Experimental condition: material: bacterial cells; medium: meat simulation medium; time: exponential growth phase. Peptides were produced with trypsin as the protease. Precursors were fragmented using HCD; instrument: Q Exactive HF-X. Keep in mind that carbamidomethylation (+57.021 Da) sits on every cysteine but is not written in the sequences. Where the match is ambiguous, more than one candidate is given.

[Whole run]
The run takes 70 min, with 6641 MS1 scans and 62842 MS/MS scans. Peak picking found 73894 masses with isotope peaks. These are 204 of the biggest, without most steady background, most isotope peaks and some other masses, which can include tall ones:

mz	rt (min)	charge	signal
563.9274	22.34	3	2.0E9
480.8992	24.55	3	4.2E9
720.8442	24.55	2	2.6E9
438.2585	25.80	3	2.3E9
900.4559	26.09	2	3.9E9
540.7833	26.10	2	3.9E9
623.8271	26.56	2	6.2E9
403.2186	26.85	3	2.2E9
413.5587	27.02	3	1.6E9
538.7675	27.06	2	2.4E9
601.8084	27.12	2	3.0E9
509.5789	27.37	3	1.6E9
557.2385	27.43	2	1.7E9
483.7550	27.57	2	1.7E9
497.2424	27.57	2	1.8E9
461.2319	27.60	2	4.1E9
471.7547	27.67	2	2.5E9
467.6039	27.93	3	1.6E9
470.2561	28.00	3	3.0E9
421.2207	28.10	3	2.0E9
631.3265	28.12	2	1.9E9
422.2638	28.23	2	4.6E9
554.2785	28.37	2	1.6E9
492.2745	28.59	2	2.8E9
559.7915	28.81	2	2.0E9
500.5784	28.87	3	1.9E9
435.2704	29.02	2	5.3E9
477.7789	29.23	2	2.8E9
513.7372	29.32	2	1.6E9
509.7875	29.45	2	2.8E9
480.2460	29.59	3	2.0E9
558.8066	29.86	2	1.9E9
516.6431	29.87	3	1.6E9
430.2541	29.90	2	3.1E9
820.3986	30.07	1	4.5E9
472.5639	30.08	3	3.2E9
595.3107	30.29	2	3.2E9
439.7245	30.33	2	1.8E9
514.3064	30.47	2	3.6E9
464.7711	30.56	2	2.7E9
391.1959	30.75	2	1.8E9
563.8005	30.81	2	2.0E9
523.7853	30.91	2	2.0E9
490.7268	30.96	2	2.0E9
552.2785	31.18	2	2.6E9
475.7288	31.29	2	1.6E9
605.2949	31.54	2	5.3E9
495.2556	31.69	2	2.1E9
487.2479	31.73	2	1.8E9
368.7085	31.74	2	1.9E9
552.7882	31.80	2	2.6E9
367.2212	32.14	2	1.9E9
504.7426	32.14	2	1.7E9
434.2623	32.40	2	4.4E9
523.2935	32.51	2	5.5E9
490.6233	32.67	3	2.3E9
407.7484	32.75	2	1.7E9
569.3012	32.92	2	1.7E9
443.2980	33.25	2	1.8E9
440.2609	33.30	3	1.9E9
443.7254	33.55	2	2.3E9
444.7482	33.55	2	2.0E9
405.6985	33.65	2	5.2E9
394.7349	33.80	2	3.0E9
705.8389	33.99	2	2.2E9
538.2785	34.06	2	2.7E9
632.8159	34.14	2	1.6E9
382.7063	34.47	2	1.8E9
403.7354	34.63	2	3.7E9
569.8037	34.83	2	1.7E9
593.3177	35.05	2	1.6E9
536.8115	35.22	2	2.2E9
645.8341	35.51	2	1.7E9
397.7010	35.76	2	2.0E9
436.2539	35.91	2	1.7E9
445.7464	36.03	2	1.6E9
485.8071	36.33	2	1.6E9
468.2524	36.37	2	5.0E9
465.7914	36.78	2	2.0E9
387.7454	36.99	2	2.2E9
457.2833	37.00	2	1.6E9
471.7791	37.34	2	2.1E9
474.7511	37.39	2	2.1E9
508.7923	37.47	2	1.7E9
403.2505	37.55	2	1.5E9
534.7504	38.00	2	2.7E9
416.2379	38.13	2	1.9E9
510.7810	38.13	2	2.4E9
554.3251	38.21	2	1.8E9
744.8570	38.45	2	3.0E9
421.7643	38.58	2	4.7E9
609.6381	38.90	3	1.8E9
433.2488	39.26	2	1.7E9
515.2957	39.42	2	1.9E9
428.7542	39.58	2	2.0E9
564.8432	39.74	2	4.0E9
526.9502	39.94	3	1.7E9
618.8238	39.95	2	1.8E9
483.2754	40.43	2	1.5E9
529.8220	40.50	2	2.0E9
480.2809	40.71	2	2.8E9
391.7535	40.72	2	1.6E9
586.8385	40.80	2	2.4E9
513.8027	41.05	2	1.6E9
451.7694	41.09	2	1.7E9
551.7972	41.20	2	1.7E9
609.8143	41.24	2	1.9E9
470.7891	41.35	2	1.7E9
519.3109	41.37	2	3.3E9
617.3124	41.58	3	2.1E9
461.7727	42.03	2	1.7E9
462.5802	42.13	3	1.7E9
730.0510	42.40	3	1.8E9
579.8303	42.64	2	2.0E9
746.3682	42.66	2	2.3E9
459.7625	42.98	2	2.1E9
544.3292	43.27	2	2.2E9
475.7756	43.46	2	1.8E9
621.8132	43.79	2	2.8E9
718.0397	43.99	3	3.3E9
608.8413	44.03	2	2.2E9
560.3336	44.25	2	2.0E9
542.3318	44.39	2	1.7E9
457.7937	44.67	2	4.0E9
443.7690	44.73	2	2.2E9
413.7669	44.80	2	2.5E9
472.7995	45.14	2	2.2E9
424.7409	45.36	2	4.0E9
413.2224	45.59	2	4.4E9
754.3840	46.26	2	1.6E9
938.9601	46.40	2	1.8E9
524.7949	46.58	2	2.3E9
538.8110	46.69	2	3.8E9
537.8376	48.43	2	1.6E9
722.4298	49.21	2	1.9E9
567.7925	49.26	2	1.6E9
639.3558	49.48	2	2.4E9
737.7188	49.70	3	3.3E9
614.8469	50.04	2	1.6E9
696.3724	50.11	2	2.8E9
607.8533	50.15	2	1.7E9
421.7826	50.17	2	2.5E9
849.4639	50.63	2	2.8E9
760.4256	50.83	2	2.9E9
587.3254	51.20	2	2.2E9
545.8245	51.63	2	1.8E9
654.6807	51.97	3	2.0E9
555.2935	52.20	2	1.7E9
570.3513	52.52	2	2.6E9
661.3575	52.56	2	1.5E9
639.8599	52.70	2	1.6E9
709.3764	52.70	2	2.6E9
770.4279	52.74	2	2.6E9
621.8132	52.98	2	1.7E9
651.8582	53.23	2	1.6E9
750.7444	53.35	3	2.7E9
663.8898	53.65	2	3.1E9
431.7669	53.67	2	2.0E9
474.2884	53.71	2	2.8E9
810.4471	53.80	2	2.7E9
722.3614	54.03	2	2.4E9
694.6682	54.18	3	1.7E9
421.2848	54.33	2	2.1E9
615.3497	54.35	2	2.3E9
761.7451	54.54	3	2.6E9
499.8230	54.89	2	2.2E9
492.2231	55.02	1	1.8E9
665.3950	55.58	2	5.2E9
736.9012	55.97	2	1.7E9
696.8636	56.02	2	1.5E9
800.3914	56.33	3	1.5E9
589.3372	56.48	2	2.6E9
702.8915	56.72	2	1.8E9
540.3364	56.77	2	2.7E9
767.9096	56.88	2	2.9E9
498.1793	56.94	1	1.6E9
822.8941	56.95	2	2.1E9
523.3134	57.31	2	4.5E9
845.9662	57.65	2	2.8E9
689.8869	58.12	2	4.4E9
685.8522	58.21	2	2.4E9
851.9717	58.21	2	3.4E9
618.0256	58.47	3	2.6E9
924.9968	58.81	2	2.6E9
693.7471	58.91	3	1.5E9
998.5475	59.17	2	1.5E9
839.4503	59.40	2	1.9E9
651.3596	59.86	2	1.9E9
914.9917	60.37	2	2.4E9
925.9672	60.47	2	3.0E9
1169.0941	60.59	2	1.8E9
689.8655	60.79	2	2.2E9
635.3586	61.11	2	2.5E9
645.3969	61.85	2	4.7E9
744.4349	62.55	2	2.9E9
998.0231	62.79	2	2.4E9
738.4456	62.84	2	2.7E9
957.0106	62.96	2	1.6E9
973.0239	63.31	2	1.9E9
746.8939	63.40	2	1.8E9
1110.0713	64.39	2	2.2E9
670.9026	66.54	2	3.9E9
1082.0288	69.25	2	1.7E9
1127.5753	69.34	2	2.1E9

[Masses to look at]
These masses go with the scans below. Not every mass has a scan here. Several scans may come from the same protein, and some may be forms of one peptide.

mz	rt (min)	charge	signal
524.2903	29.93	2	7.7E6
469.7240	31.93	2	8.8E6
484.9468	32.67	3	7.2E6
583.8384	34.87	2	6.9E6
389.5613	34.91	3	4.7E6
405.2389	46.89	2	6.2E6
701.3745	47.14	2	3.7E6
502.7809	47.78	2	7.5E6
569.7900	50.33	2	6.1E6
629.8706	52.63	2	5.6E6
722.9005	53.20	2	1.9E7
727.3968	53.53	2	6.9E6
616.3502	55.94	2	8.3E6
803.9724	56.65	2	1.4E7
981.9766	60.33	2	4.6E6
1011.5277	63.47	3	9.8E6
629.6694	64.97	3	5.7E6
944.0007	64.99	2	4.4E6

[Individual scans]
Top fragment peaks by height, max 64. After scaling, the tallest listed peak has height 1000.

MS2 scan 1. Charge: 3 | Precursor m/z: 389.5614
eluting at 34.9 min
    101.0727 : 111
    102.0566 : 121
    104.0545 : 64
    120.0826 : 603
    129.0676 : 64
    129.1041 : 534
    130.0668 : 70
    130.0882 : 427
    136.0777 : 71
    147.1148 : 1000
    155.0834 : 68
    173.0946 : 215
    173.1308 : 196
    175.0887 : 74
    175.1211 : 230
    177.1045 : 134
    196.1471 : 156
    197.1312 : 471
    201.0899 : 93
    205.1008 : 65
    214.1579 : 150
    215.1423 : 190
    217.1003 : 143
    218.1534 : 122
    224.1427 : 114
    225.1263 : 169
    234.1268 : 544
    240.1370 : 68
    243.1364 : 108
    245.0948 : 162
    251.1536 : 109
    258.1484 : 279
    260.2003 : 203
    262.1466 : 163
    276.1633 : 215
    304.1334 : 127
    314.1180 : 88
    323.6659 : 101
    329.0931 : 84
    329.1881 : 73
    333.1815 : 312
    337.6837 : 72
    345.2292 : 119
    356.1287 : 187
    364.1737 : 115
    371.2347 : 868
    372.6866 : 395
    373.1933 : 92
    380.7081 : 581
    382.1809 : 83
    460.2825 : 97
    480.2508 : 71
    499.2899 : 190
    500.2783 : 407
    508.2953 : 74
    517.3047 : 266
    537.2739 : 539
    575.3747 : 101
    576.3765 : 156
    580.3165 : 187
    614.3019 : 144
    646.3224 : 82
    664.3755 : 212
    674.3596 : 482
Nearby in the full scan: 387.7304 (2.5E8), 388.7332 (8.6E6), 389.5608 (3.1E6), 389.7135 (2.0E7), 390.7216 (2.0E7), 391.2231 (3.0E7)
Suggested sequence: IHLGTGQIEAK
Confidence: good, 90%
Competing matches: -
Protein: Exodeoxyribonuclease 7 large subunit (xseA, A0AAW9K1D2)
Peaks accounted for: Imm-E = 102.0566 | y1-NH3 = 130.0882 | y1 = 147.1148 | y2 = 218.1534 | b2 = 251.1536 | y3-H2O = 329.1881 | y4 = 460.2825

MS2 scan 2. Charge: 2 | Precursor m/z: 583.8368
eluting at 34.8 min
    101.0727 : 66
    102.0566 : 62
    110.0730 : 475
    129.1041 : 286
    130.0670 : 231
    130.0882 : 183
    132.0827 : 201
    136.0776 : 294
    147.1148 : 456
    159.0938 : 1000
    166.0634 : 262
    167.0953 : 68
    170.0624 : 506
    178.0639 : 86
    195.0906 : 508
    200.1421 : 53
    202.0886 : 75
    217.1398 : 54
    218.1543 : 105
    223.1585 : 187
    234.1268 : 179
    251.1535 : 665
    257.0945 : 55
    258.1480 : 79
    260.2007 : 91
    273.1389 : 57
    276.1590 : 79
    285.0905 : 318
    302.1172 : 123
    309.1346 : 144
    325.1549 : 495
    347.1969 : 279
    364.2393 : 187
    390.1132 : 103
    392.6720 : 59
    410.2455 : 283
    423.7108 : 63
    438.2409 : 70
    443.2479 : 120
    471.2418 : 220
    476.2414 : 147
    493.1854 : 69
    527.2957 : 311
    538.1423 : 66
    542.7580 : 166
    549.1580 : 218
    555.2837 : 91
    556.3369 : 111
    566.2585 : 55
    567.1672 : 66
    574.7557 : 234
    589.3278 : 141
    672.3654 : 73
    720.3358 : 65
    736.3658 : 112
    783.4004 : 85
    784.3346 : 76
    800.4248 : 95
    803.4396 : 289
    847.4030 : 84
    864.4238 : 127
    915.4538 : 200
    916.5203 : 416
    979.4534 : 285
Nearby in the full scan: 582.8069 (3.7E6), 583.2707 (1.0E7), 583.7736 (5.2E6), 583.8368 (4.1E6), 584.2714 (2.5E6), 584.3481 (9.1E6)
The same neutral mass as scan 1, at another charge and at about the same time. The peaks in common include that scan's b2, y1 and y2.
Suggested sequence: IHLGTGQIEAK
Confidence: firm, 99%
Competing matches: -
Protein: Exodeoxyribonuclease 7 large subunit (xseA, A0AAW9K1D2)
Peaks accounted for: Imm-Q = 101.0727 | Imm-E = 102.0566 | Imm-H = 110.0730 | y1-H2O = 129.1041 | y1-NH3 = 130.0882 | y1 = 147.1148 | y2-H2O = 200.1421 | y2 = 218.1543 | a2 = 223.1585 | b2 = 251.1535 | y3 = 347.1969 | b3 = 364.2393 | y10++ = 527.2957 | y8 = 803.4396 | y9 = 916.5203
Probably mixed in: WDQM[Oxidation]LEAEK [z=2] - y2 = 276.1590 | b2 = 302.1172 | y4 = 476.2414 | y5 = 589.3278 | y6 = 736.3658 | y7 = 864.4238 | y8 = 979.4534

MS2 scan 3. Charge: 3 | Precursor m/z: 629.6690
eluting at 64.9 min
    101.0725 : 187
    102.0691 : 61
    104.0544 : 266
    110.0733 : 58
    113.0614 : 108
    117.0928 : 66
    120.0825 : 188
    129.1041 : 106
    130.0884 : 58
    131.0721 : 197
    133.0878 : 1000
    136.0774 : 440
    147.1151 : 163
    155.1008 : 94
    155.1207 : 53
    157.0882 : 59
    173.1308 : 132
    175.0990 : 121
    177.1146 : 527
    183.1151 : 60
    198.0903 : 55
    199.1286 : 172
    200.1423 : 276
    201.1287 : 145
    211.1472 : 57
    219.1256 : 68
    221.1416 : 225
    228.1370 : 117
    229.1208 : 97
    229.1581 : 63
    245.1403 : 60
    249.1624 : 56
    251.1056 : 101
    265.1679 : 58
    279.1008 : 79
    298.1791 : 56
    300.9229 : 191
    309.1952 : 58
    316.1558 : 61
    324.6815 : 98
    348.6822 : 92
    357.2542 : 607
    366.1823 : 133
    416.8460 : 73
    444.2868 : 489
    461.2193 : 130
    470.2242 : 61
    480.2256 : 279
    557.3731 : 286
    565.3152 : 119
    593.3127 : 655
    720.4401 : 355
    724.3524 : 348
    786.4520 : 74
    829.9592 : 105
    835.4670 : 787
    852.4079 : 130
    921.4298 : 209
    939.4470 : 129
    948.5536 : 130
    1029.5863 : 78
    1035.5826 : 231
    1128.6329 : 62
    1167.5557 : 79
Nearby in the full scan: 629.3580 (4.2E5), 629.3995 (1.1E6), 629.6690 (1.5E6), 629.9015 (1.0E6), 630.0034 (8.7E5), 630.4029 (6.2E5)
Suggested sequence: DIHNLMQSLDYLSPLK
Confidence: firm, 99%
Competing matches: -
Protein: Exodeoxyribonuclease 7 large subunit (xseA, A0AAW9K1D2)
Peaks accounted for: Imm-Q = 101.0725 | Imm-M = 104.0544 | Imm-H = 110.0733 | y1-H2O = 129.1041 | y1-NH3 = 130.0884 | Imm-Y = 136.0774 | y1 = 147.1151 | internal-NL-CO = 200.1423 | a2 = 201.1287 | internal-PL = 211.1472 | internal-NL = 228.1370 | b2 = 229.1208 | internal-DY-CO = 251.1056 | internal-DY = 279.1008 | internal-LSP = 298.1791 | internal-SLD = 316.1558 | y3 = 357.2542 | b3 = 366.1823 | y4 = 444.2868 | b8-H2O++ = 461.2193 | b8++ = 470.2242 | b4 = 480.2256 | y5 = 557.3731 | a5 = 565.3152 | b5 = 593.3127 | y6 = 720.4401 | b6 = 724.3524 | y7 = 835.4670 | b7 = 852.4079 | b8-H2O = 921.4298 | b8 = 939.4470 | y8 = 948.5536 | y9 = 1035.5826 | b10 = 1167.5557

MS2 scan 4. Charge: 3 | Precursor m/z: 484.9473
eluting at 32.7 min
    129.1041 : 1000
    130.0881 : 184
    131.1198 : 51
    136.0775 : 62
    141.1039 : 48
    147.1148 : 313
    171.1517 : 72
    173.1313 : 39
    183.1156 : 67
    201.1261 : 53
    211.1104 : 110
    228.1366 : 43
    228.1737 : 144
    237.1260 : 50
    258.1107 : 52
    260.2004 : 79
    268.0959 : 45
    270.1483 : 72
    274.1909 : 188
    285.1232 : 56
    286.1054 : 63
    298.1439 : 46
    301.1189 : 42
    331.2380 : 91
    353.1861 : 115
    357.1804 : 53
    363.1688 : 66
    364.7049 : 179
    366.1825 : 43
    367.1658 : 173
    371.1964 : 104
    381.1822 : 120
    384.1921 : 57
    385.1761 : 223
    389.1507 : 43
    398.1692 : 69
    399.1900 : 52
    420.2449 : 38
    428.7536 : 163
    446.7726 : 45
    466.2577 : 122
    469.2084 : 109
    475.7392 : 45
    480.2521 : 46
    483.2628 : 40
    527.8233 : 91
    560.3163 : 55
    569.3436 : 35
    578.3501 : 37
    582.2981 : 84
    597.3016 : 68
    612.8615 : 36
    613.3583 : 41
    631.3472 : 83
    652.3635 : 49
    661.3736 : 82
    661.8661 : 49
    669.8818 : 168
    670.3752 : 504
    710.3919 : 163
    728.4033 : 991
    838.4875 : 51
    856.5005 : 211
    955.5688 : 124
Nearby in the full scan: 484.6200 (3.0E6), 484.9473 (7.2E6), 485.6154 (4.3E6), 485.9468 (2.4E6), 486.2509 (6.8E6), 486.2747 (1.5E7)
Suggested sequence: unknown

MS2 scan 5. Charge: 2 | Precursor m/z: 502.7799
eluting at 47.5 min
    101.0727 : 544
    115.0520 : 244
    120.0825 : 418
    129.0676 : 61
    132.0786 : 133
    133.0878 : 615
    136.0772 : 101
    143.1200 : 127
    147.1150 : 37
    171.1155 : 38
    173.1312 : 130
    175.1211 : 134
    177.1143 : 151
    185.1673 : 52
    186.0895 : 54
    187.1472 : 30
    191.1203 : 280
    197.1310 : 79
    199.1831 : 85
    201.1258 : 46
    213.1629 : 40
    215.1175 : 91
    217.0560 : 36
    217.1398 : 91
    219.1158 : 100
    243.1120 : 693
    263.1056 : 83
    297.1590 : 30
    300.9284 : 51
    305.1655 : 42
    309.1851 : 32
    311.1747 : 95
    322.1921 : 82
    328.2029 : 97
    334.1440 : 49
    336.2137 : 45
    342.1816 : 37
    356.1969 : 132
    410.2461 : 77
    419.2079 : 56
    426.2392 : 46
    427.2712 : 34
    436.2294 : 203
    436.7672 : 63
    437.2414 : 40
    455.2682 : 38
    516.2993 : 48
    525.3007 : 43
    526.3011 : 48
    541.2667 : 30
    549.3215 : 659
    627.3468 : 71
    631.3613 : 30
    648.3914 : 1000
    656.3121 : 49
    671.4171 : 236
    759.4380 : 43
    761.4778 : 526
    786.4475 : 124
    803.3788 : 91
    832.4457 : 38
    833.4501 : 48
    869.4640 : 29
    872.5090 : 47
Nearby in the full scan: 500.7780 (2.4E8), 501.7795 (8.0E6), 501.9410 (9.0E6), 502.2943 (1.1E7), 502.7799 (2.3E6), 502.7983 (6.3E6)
Suggested sequence: AFDPSQLVK
Confidence: good, 85%
Competing matches: -
Protein: Exodeoxyribonuclease 7 large subunit (xseA, A0AAW9K1D2)
Peaks accounted for: Imm-Q = 101.0727 | Imm-F = 120.0825 | y1 = 147.1150 | a2 = 191.1203 | b2 = 219.1158 | b3 = 334.1440 | y6++ = 336.2137 | y6 = 671.4171 | y7 = 786.4475

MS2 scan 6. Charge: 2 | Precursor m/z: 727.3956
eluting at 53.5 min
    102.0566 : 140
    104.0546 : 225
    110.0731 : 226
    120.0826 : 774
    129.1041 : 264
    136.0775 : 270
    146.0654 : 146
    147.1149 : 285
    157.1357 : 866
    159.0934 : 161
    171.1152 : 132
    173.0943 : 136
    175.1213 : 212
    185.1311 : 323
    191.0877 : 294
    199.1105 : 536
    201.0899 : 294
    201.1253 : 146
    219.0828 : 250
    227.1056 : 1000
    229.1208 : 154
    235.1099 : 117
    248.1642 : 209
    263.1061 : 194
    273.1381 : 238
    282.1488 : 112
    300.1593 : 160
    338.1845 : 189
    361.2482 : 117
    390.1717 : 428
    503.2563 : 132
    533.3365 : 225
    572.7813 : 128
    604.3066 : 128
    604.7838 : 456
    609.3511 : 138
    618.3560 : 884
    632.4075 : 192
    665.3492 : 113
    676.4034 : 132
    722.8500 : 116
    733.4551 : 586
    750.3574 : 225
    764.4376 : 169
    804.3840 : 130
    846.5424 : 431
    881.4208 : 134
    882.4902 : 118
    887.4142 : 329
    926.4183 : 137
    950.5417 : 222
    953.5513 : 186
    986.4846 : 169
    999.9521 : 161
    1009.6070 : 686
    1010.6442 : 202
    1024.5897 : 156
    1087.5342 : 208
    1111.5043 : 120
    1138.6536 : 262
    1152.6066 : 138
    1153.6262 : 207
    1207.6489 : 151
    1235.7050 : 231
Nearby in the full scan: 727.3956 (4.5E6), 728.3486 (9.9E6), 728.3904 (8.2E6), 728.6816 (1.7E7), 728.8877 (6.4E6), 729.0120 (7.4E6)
Suggested sequence: MSPEYLTVTALTK
Confidence: firm, 99%
Competing matches: -
Protein: Exodeoxyribonuclease 7 large subunit (xseA, A0AAW9K1D2)
Peaks accounted for: Imm-E = 102.0566 | Imm-M = 104.0546 | y1-H2O = 129.1041 | Imm-Y = 136.0775 | y1 = 147.1149 | a2 = 191.0877 | b2 = 219.0828 | y2 = 248.1642 | y3 = 361.2482 | internal-PEY = 390.1717 | internal-PEYL = 503.2563 | y5 = 533.3365 | internal-PEYLT = 604.3066 | y11-H2O++ = 609.3511 | y11++ = 618.3560 | y6 = 632.4075 | y7 = 733.4551 | y8 = 846.5424 | y9 = 1009.6070 | y10 = 1138.6536 | y11 = 1235.7050
Probably mixed in: AIFDEYDELTVHEVSMER [z=3] - y1 = 175.1213 | b2 = 185.1311 | y6 = 750.3574 | y7 = 887.4142 | y8 = 986.4846 | y9 = 1087.5342

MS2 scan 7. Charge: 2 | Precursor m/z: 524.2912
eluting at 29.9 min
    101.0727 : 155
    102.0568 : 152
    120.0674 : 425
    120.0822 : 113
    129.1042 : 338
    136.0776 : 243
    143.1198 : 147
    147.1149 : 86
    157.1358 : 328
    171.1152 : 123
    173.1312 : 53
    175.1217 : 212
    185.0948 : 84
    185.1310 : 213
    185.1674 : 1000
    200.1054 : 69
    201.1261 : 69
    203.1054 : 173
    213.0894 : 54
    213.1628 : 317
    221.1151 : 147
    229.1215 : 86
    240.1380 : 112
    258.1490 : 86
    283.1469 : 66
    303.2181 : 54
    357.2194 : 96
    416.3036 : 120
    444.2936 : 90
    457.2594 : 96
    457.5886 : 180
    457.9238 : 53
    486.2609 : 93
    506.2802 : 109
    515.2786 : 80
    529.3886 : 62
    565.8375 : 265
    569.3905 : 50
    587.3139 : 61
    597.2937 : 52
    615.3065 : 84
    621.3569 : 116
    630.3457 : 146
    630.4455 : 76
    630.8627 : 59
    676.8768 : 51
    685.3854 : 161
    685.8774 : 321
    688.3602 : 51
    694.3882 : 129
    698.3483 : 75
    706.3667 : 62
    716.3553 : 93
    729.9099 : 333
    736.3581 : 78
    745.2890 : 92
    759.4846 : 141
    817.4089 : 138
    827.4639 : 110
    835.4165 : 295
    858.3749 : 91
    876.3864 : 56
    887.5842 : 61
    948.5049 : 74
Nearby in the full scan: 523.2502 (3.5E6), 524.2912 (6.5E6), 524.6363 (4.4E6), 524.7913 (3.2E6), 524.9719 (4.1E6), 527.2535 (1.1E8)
Suggested sequence: VIEKVEETT
Confidence: firm, 99%
Competing matches: -
Protein: Exodeoxyribonuclease 7 large subunit (xseA, A0AAW9K1D2)
Peaks accounted for: y1-H2O = 102.0568 | y1 = 120.0674 | a2 = 185.1674 | y2-H2O = 203.1054 | b2 = 213.1628 | y2 = 221.1151 | internal-EKV = 357.2194 | internal-EKVE = 486.2609 | y6-H2O = 688.3602 | y6 = 706.3667 | y7-H2O = 817.4089 | b7 = 827.4639 | y7 = 835.4165 | y8 = 948.5049

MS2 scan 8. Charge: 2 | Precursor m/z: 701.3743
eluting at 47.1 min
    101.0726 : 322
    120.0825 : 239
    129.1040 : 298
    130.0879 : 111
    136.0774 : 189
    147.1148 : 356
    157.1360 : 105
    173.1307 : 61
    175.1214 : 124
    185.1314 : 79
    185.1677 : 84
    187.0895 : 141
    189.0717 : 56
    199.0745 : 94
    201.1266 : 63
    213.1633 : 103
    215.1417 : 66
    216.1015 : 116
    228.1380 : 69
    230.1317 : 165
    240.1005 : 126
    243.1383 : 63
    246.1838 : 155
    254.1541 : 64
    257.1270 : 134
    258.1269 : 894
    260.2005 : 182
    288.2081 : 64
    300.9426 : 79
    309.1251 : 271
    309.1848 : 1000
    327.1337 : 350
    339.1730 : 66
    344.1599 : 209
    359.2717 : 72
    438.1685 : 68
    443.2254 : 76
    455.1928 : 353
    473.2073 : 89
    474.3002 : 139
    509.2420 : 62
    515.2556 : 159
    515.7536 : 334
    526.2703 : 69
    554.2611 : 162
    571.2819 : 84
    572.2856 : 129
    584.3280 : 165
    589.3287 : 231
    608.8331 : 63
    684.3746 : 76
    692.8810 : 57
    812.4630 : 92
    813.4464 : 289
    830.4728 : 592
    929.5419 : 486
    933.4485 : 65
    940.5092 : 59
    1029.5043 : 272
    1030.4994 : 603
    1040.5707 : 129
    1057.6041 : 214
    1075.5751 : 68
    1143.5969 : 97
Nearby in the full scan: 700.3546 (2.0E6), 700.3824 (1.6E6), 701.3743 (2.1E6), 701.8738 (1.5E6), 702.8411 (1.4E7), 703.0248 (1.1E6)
Suggested sequence: ESQQVQLDDVLK
Confidence: firm, 99%
Competing matches: -
Protein: Exodeoxyribonuclease 7 large subunit (xseA, A0AAW9K1D2)
Peaks accounted for: Imm-Q = 101.0726 | y1-H2O = 129.1040 | y1-NH3 = 130.0879 | y1 = 147.1148 | b2-H2O = 199.0745 | y2 = 260.2005 | b3-H2O = 327.1337 | internal-SQQ = 344.1599 | y3 = 359.2717 | b4-H2O = 455.1928 | b4 = 473.2073 | y4 = 474.3002 | b5-H2O = 554.2611 | y10-H2O++ = 584.3280 | y5 = 589.3287 | y7-H2O = 812.4630 | y7-NH3 = 813.4464 | y7 = 830.4728 | y8 = 929.5419 | y9-NH3 = 1040.5707 | y9 = 1057.6041

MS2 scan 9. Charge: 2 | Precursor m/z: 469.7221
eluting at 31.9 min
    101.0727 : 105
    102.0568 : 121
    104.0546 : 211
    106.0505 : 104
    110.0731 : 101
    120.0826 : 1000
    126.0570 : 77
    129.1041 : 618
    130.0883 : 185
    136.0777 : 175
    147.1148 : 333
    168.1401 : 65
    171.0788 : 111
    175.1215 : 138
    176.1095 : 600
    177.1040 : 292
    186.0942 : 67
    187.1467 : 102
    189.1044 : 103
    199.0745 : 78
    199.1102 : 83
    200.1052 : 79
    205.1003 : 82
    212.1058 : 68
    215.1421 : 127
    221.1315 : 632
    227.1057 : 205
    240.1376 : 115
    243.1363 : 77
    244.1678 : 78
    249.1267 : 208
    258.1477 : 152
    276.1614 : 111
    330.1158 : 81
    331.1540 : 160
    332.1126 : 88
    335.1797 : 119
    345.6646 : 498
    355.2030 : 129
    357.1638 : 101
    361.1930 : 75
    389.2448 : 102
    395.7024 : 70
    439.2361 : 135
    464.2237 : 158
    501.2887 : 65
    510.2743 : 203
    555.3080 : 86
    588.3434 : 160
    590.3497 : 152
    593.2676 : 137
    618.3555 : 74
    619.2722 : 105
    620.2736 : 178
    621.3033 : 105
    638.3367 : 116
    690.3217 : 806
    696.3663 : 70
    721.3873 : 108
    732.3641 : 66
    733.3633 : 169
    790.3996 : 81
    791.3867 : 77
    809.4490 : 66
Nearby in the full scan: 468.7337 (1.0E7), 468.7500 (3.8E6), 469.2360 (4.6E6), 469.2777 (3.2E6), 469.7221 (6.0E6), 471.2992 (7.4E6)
Suggested sequence: FTPEEGMK
Confidence: good, 85%
Competing matches: -
Protein: Exodeoxyribonuclease 7 large subunit (xseA, A0AAW9K1D2)
Peaks accounted for: Imm-E = 102.0568 | Imm-M = 104.0546 | Imm-F = 120.0826 | y1-H2O = 129.1041 | y1-NH3 = 130.0883 | y1 = 147.1148 | a2 = 221.1315 | b2 = 249.1267 | y3 = 335.1797 | y6++ = 345.6646 | y4 = 464.2237 | y5 = 593.2676 | y6 = 690.3217

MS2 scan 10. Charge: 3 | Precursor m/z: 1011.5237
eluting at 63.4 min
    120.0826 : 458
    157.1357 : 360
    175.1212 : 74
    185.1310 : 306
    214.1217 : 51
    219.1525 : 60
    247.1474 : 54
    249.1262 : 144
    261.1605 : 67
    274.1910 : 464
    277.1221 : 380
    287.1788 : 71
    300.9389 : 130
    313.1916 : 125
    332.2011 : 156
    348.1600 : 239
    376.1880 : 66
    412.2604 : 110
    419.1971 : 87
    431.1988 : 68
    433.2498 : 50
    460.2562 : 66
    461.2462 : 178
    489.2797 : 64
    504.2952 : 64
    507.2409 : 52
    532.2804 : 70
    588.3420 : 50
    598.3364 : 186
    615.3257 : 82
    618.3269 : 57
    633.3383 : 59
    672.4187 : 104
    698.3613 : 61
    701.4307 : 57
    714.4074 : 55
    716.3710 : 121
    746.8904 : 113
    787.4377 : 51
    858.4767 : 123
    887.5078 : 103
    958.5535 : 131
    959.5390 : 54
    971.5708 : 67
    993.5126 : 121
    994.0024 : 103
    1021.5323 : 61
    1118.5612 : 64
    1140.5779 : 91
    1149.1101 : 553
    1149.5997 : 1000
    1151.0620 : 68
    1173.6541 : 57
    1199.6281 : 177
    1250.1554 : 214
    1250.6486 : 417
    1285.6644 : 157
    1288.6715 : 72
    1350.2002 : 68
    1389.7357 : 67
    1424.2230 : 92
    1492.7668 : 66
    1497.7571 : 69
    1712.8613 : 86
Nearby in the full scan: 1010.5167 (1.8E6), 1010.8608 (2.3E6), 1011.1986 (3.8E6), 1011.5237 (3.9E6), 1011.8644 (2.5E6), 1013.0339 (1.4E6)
Suggested sequence: AIFEATTPTISSVGHETDTTIADLVADVR with an M+2 precursor
Confidence: firm, 99%
Competing matches: -
Protein: Exodeoxyribonuclease 7 large subunit (xseA, A0AAW9K1D2)
Peaks accounted for: Imm-F = 120.0826 | a2 = 157.1357 | y1 = 175.1212 | b2 = 185.1310 | y2 = 274.1910 | b3 = 332.2011 | internal-FEA = 348.1600 | a4 = 433.2498 | y4 = 460.2562 | b4 = 461.2462 | b5 = 532.2804 | b6-H2O = 615.3257 | b6 = 633.3383 | y6 = 672.4187 | b7-H2O = 716.3710 | y7 = 787.4377 | y8 = 858.4767 | y9 = 971.5708 | y19++ = 993.5126 | y22-NH3++ = 1140.5779 | y22++ = 1149.1101 | y11 = 1173.6541 | y23++ = 1199.6281 | y24++ = 1250.1554 | y24++ M+1 = 1250.6486 | y25++ = 1285.6644 | y12 = 1288.6715 | y26++ = 1350.2002 | y13 = 1389.7357 | y16 = 1712.8613

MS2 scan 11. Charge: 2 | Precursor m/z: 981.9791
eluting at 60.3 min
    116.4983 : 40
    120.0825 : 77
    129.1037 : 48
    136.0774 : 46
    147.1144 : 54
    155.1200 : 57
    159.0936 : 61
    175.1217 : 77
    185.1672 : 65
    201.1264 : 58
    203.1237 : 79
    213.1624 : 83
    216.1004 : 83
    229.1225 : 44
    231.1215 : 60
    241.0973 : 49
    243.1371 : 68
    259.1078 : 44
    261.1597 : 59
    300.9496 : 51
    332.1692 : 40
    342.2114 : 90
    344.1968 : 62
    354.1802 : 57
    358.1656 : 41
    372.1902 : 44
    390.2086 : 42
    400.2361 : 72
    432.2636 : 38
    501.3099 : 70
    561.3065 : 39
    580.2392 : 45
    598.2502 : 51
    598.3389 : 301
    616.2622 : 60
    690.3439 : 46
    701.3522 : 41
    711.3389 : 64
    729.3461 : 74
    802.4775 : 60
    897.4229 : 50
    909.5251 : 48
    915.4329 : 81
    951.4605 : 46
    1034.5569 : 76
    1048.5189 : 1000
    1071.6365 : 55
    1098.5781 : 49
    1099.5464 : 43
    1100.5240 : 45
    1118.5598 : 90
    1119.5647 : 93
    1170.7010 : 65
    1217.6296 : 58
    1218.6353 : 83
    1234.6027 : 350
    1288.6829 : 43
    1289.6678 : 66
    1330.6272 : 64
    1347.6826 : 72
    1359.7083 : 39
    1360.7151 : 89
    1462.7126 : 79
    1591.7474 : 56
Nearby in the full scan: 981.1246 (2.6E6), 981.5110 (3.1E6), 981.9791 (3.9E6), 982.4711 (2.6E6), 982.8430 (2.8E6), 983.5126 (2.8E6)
Suggested sequence: GGGSIEDLWPFNEESVAR
Confidence: firm, 99%
Competing matches: -
Protein: Exodeoxyribonuclease 7 large subunit (xseA, A0AAW9K1D2)
Peaks accounted for: Imm-F = 120.0825 | Imm-W = 159.0936 | y1 = 175.1217 | internal-SI = 201.1264 | internal-DL = 229.1225 | b4-H2O = 241.0973 | internal-IE = 243.1371 | b4 = 259.1078 | a5 = 344.1968 | b5-H2O = 354.1802 | internal-IED = 358.1656 | b5 = 372.1902 | y4 = 432.2636 | y5 = 561.3065 | b7-H2O = 598.2502 | b7 = 616.2622 | y6 = 690.3439 | a8 = 701.3522 | b8-H2O = 711.3389 | b8 = 729.3461 | b9-H2O = 897.4229 | b9 = 915.4329 | y8 = 951.4605 | y9 = 1048.5189 | y10 = 1234.6027 | y11 = 1347.6826 | y12 = 1462.7126 | y13 = 1591.7474

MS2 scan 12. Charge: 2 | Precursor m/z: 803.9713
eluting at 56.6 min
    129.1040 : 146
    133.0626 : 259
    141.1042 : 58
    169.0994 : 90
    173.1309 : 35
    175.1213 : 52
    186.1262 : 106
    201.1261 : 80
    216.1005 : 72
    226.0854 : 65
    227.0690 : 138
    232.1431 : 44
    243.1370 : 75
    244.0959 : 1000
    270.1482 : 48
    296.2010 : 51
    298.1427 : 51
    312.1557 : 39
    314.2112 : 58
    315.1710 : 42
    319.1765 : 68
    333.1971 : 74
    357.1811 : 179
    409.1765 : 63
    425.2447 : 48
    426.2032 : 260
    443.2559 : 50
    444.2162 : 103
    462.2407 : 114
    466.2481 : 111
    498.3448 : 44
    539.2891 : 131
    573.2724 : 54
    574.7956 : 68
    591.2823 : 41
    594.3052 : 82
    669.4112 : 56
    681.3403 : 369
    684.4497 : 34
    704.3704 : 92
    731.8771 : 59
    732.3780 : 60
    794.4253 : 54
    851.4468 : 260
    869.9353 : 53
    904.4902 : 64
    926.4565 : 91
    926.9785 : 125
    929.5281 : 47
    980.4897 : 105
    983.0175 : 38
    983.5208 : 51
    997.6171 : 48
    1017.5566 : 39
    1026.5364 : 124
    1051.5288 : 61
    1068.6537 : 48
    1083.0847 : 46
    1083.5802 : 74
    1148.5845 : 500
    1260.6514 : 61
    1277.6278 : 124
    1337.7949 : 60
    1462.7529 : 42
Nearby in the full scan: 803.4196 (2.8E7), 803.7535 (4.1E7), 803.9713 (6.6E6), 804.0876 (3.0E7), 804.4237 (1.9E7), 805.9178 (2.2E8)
Suggested sequence: APTPTAAAELSVPLLR
Confidence: good, 90%
Competing matches: -
Protein: Exodeoxyribonuclease 7 large subunit (xseA, A0AAW9K1D2)
Peaks accounted for: a2 = 141.1042 | b2 = 169.0994 | y1 = 175.1213 | b3 = 270.1482 | y4 = 498.3448 | b6 = 539.2891 | y6 = 684.4497 | y9 = 997.6171 | y10 = 1068.6537 | y13 = 1337.7949
Probably mixed in: DQISILEFGKEPAEGISQFSGR [z=3] - y2 = 232.1431 | b2 = 244.0959 | y3 = 319.1765 | b3 = 357.1811 | b4 = 444.2162 | y4 = 466.2481 | y5 = 594.3052 | y6 = 681.3403 | y7 = 794.4253 | y8 = 851.4468 | y9 = 980.4897 | y10 = 1051.5288 | y11 = 1148.5845 | y12 = 1277.6278 | y14 = 1462.7529

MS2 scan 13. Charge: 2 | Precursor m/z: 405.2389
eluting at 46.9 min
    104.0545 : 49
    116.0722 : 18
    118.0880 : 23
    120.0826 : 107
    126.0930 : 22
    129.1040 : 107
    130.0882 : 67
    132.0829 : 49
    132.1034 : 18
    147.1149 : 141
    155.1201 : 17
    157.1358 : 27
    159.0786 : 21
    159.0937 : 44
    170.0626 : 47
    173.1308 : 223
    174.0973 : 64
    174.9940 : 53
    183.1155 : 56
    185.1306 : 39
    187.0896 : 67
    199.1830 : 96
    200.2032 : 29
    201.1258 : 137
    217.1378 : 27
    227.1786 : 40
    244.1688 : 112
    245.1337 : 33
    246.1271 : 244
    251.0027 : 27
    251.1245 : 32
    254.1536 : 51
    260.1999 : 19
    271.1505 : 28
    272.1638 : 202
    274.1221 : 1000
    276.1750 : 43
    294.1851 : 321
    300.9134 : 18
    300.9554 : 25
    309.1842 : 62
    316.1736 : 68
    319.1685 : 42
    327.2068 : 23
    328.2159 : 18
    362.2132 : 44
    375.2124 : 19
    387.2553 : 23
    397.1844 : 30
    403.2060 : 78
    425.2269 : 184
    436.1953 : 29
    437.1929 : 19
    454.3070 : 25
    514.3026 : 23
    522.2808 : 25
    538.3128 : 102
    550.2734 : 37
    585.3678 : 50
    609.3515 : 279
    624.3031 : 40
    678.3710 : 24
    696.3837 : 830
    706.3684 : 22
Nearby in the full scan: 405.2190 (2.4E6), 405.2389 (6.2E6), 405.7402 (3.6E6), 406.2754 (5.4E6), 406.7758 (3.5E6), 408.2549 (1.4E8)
Suggested sequence: ISALMFK
Confidence: good, 95%
Competing matches: -
Protein: Exodeoxyribonuclease 7 large subunit (xseA, A0AAW9K1D2)
Peaks accounted for: Imm-M = 104.0545 | Imm-F = 120.0826 | y1-H2O = 129.1040 | y1-NH3 = 130.0882 | y1 = 147.1149 | internal-AL-CO = 157.1358 | internal-SA = 159.0786 | a2 = 173.1308 | b2-H2O = 183.1155 | internal-AL = 185.1306 | b2 = 201.1258 | internal-LM-CO = 217.1378 | a3 = 244.1688 | internal-LM = 245.1337 | b3-H2O = 254.1536 | b3 = 272.1638 | y2-H2O = 276.1750 | y2 = 294.1851 | internal-ALM = 316.1736 | internal-SALM = 403.2060 | y3 = 425.2269 | y4 = 538.3128 | y5 = 609.3515 | y6-H2O = 678.3710 | y6 = 696.3837

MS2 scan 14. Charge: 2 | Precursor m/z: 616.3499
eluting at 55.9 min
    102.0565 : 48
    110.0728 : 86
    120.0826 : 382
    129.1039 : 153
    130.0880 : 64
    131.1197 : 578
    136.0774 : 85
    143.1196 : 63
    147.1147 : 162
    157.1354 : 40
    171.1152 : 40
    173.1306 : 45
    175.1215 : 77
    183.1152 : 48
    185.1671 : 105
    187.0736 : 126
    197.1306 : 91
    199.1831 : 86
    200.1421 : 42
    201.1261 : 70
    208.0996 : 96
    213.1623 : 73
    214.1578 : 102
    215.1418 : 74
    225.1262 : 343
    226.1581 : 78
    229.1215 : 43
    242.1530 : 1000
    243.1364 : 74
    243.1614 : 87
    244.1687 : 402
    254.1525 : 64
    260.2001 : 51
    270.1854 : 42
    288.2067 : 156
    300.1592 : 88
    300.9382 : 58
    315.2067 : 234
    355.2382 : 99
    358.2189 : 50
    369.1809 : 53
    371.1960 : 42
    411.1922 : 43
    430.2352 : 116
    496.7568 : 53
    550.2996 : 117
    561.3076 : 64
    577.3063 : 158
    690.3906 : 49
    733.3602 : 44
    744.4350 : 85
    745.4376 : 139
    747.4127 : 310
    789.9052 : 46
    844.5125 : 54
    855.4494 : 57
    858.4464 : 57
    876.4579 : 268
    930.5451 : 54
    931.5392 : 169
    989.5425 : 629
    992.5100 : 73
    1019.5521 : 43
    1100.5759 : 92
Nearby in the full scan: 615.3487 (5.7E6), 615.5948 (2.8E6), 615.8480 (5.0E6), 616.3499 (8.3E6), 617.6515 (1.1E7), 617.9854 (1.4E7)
Suggested sequence: LQLEGLFDAPK with an M+1 precursor
Confidence: firm, 99%
Competing matches: -
Protein: Exodeoxyribonuclease 7 large subunit (xseA, A0AAW9K1D2)
Peaks accounted for: Imm-E = 102.0565 | Imm-F = 120.0826 | y1-H2O = 129.1039 | y1-NH3 = 130.0880 | internal-GL-CO = 143.1196 | y1 = 147.1147 | internal-GL = 171.1152 | internal-EG = 187.0736 | a2 = 214.1578 | internal-LE-CO = 215.1418 | b2-NH3 = 225.1262 | y2-H2O = 226.1581 | b2 = 242.1530 | internal-LE = 243.1364 | y2 = 244.1687 | internal-LEG = 300.1592 | y3 = 315.2067 | b3 = 355.2382 | internal-QLE = 371.1960 | y4 = 430.2352 | y10-H2O++ = 550.2996 | y5 = 577.3063 | y6 = 690.3906 | y7 = 747.4127 | y8-H2O = 858.4464 | y8 = 876.4579 | y9 = 989.5425 | y10-NH3 = 1100.5759

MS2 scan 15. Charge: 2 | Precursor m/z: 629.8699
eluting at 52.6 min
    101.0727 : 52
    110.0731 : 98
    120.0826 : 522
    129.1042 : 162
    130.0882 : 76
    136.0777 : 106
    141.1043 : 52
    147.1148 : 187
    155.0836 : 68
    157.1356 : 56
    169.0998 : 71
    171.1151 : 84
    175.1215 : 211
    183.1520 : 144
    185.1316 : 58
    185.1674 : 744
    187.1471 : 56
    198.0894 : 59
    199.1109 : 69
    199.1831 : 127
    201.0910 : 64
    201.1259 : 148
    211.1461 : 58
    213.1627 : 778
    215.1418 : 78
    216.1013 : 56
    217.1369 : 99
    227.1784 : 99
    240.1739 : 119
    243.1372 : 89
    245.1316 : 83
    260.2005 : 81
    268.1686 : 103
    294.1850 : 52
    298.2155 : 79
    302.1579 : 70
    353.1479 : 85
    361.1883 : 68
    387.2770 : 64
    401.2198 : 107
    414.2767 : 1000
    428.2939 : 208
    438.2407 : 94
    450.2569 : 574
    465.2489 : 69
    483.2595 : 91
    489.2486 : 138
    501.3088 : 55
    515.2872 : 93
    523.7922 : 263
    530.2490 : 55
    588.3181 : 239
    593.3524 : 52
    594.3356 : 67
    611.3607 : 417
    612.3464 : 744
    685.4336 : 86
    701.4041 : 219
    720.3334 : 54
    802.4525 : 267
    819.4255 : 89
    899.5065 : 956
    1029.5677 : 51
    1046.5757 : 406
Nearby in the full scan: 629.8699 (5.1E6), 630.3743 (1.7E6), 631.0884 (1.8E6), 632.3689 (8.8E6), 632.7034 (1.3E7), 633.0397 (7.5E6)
Suggested sequence: VIFPTLVQGER
Confidence: firm, 99%
Competing matches: -
Protein: Exodeoxyribonuclease 7 large subunit (xseA, A0AAW9K1D2)
Peaks accounted for: Imm-Q = 101.0727 | Imm-F = 120.0826 | internal-PT-CO = 171.1151 | y1 = 175.1215 | a2 = 185.1674 | internal-TL-CO = 187.1471 | internal-PT = 199.1109 | b2 = 213.1627 | internal-TL = 215.1418 | internal-FP-CO = 217.1369 | internal-FP = 245.1316 | y3 = 361.1883 | y8++ = 450.2569 | y4 = 489.2486 | y9++ = 523.7922 | y5 = 588.3181 | y6 = 701.4041 | y7 = 802.4525 | y8 = 899.5065 | y9 = 1046.5757

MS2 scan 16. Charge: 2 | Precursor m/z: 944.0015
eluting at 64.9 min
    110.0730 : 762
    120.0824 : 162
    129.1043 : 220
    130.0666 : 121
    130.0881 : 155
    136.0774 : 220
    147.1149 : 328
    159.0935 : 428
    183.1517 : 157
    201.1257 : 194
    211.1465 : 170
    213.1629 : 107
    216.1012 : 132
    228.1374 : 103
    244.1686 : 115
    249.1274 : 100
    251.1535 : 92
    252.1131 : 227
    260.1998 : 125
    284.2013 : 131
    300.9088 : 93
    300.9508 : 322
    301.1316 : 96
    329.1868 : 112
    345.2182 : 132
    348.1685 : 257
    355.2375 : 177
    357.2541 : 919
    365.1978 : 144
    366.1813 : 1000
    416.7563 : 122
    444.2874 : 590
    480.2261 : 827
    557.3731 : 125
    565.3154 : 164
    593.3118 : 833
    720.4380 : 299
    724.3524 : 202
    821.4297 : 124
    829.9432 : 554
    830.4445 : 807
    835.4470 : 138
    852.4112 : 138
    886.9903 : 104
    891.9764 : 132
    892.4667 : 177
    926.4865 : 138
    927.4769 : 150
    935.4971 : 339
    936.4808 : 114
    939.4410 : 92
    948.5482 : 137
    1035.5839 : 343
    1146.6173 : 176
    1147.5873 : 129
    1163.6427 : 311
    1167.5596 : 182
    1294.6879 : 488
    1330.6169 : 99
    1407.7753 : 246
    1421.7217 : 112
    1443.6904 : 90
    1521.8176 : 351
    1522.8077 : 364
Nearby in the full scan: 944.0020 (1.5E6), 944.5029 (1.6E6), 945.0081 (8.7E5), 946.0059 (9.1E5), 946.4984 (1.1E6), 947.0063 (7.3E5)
Same neutral mass as scan 3, at another charge and at about the same time. Recurring here: that scan's b10, y1, y3, y4, y5, y6, y8 and y9.
Suggested sequence: DIHNLMQSLDYLSPLK
Confidence: firm, 99%
Competing matches: -
Protein: Exodeoxyribonuclease 7 large subunit (xseA, A0AAW9K1D2)
Peaks accounted for: Imm-H = 110.0730 | y1-H2O = 129.1043 | y1-NH3 = 130.0881 | Imm-Y = 136.0774 | y1 = 147.1149 | internal-PL-CO = 183.1517 | a2 = 201.1257 | internal-PL = 211.1465 | internal-QS = 216.1012 | internal-NL = 228.1374 | internal-IH = 251.1535 | internal-HN = 252.1131 | y2 = 260.1998 | internal-QSL = 329.1868 | b3-H2O = 348.1685 | y3 = 357.2541 | internal-IHN = 365.1978 | b3 = 366.1813 | y4 = 444.2874 | b4 = 480.2261 | y5 = 557.3731 | a5 = 565.3154 | b5 = 593.3118 | y6 = 720.4380 | b6 = 724.3524 | y14-NH3++ = 821.4297 | y14++ = 829.9432 | y14++ M+1 = 830.4445 | b7 = 852.4112 | b8 = 939.4410 | y8 = 948.5482 | y9 = 1035.5839 | y10-NH3 = 1146.6173 | y10 = 1163.6427 | b10 = 1167.5596 | y11 = 1294.6879 | b11 = 1330.6169 | y12 = 1407.7753 | y13 = 1521.8176

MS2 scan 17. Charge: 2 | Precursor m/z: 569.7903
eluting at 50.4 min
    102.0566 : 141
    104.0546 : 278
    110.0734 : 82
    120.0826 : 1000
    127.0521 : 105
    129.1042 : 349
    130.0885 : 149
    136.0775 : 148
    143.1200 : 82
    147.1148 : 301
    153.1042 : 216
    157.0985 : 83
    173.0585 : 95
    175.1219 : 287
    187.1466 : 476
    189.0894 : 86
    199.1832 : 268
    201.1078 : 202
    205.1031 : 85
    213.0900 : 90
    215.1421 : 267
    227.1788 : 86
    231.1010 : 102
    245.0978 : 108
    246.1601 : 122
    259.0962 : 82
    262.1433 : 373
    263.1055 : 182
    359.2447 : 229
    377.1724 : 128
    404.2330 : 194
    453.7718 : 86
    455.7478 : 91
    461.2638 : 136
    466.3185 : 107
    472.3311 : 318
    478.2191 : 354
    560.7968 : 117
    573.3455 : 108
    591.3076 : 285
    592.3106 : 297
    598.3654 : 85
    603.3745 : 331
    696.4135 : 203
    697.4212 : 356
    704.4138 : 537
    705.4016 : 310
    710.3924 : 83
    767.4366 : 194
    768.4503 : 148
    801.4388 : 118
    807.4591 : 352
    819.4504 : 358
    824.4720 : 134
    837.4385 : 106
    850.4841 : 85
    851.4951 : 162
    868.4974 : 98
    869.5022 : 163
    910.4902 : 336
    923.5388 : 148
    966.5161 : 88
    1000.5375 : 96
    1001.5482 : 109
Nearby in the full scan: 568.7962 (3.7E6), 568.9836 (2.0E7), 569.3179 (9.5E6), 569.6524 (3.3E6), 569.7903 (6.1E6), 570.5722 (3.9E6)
Suggested sequence: GDFDTMIIAR
Confidence: firm, 99%
Competing matches: -
Protein: Exodeoxyribonuclease 7 large subunit (xseA, A0AAW9K1D2)
Peaks accounted for: Imm-M = 104.0546 | Imm-F = 120.0826 | b2 = 173.0585 | y1 = 175.1219 | y2 = 246.1601 | y3 = 359.2447 | y4 = 472.3311 | y5 = 603.3745 | y7-H2O = 801.4388 | y7 = 819.4504 | y8 = 966.5161

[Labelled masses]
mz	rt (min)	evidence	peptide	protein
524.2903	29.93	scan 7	VIEKVEETT	xseA
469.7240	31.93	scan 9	FTPEEGMK	xseA
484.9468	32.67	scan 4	unassigned	-
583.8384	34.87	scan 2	IHLGTGQIEAK	xseA
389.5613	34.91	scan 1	IHLGTGQIEAK	xseA
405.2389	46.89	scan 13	ISALMFK	xseA
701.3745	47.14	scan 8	ESQQVQLDDVLK	xseA
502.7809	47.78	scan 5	AFDPSQLVK	xseA
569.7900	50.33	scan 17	GDFDTMIIAR	xseA
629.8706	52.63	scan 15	VIFPTLVQGER	xseA
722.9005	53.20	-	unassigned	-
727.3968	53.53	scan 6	MSPEYLTVTALTK	xseA
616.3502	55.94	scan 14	LQLEGLFDAPK with an M+1 precursor	xseA
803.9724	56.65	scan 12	APTPTAAAELSVPLLR	xseA
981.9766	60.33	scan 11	GGGSIEDLWPFNEESVAR	xseA
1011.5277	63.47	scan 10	AIFEATTPTISSVGHETDTTIADLVADVR with an M+2 precursor	xseA
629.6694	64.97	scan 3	DIHNLMQSLDYLSPLK	xseA
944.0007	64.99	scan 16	DIHNLMQSLDYLSPLK	xseA

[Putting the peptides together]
- Scans 1, 2, 3, 5, 6, 7, 8, 9, 10, 11, 12, 13, 14, 15, 16 and 17: 14 peptides of Exodeoxyribonuclease 7 large subunit (xseA, A0AAW9K1D2). These scans cover residues 1-13, 56-62, 70-77, 119-129, 167-177, 193-265, 347-355, 382-397 and 415-446 of its 446 residues.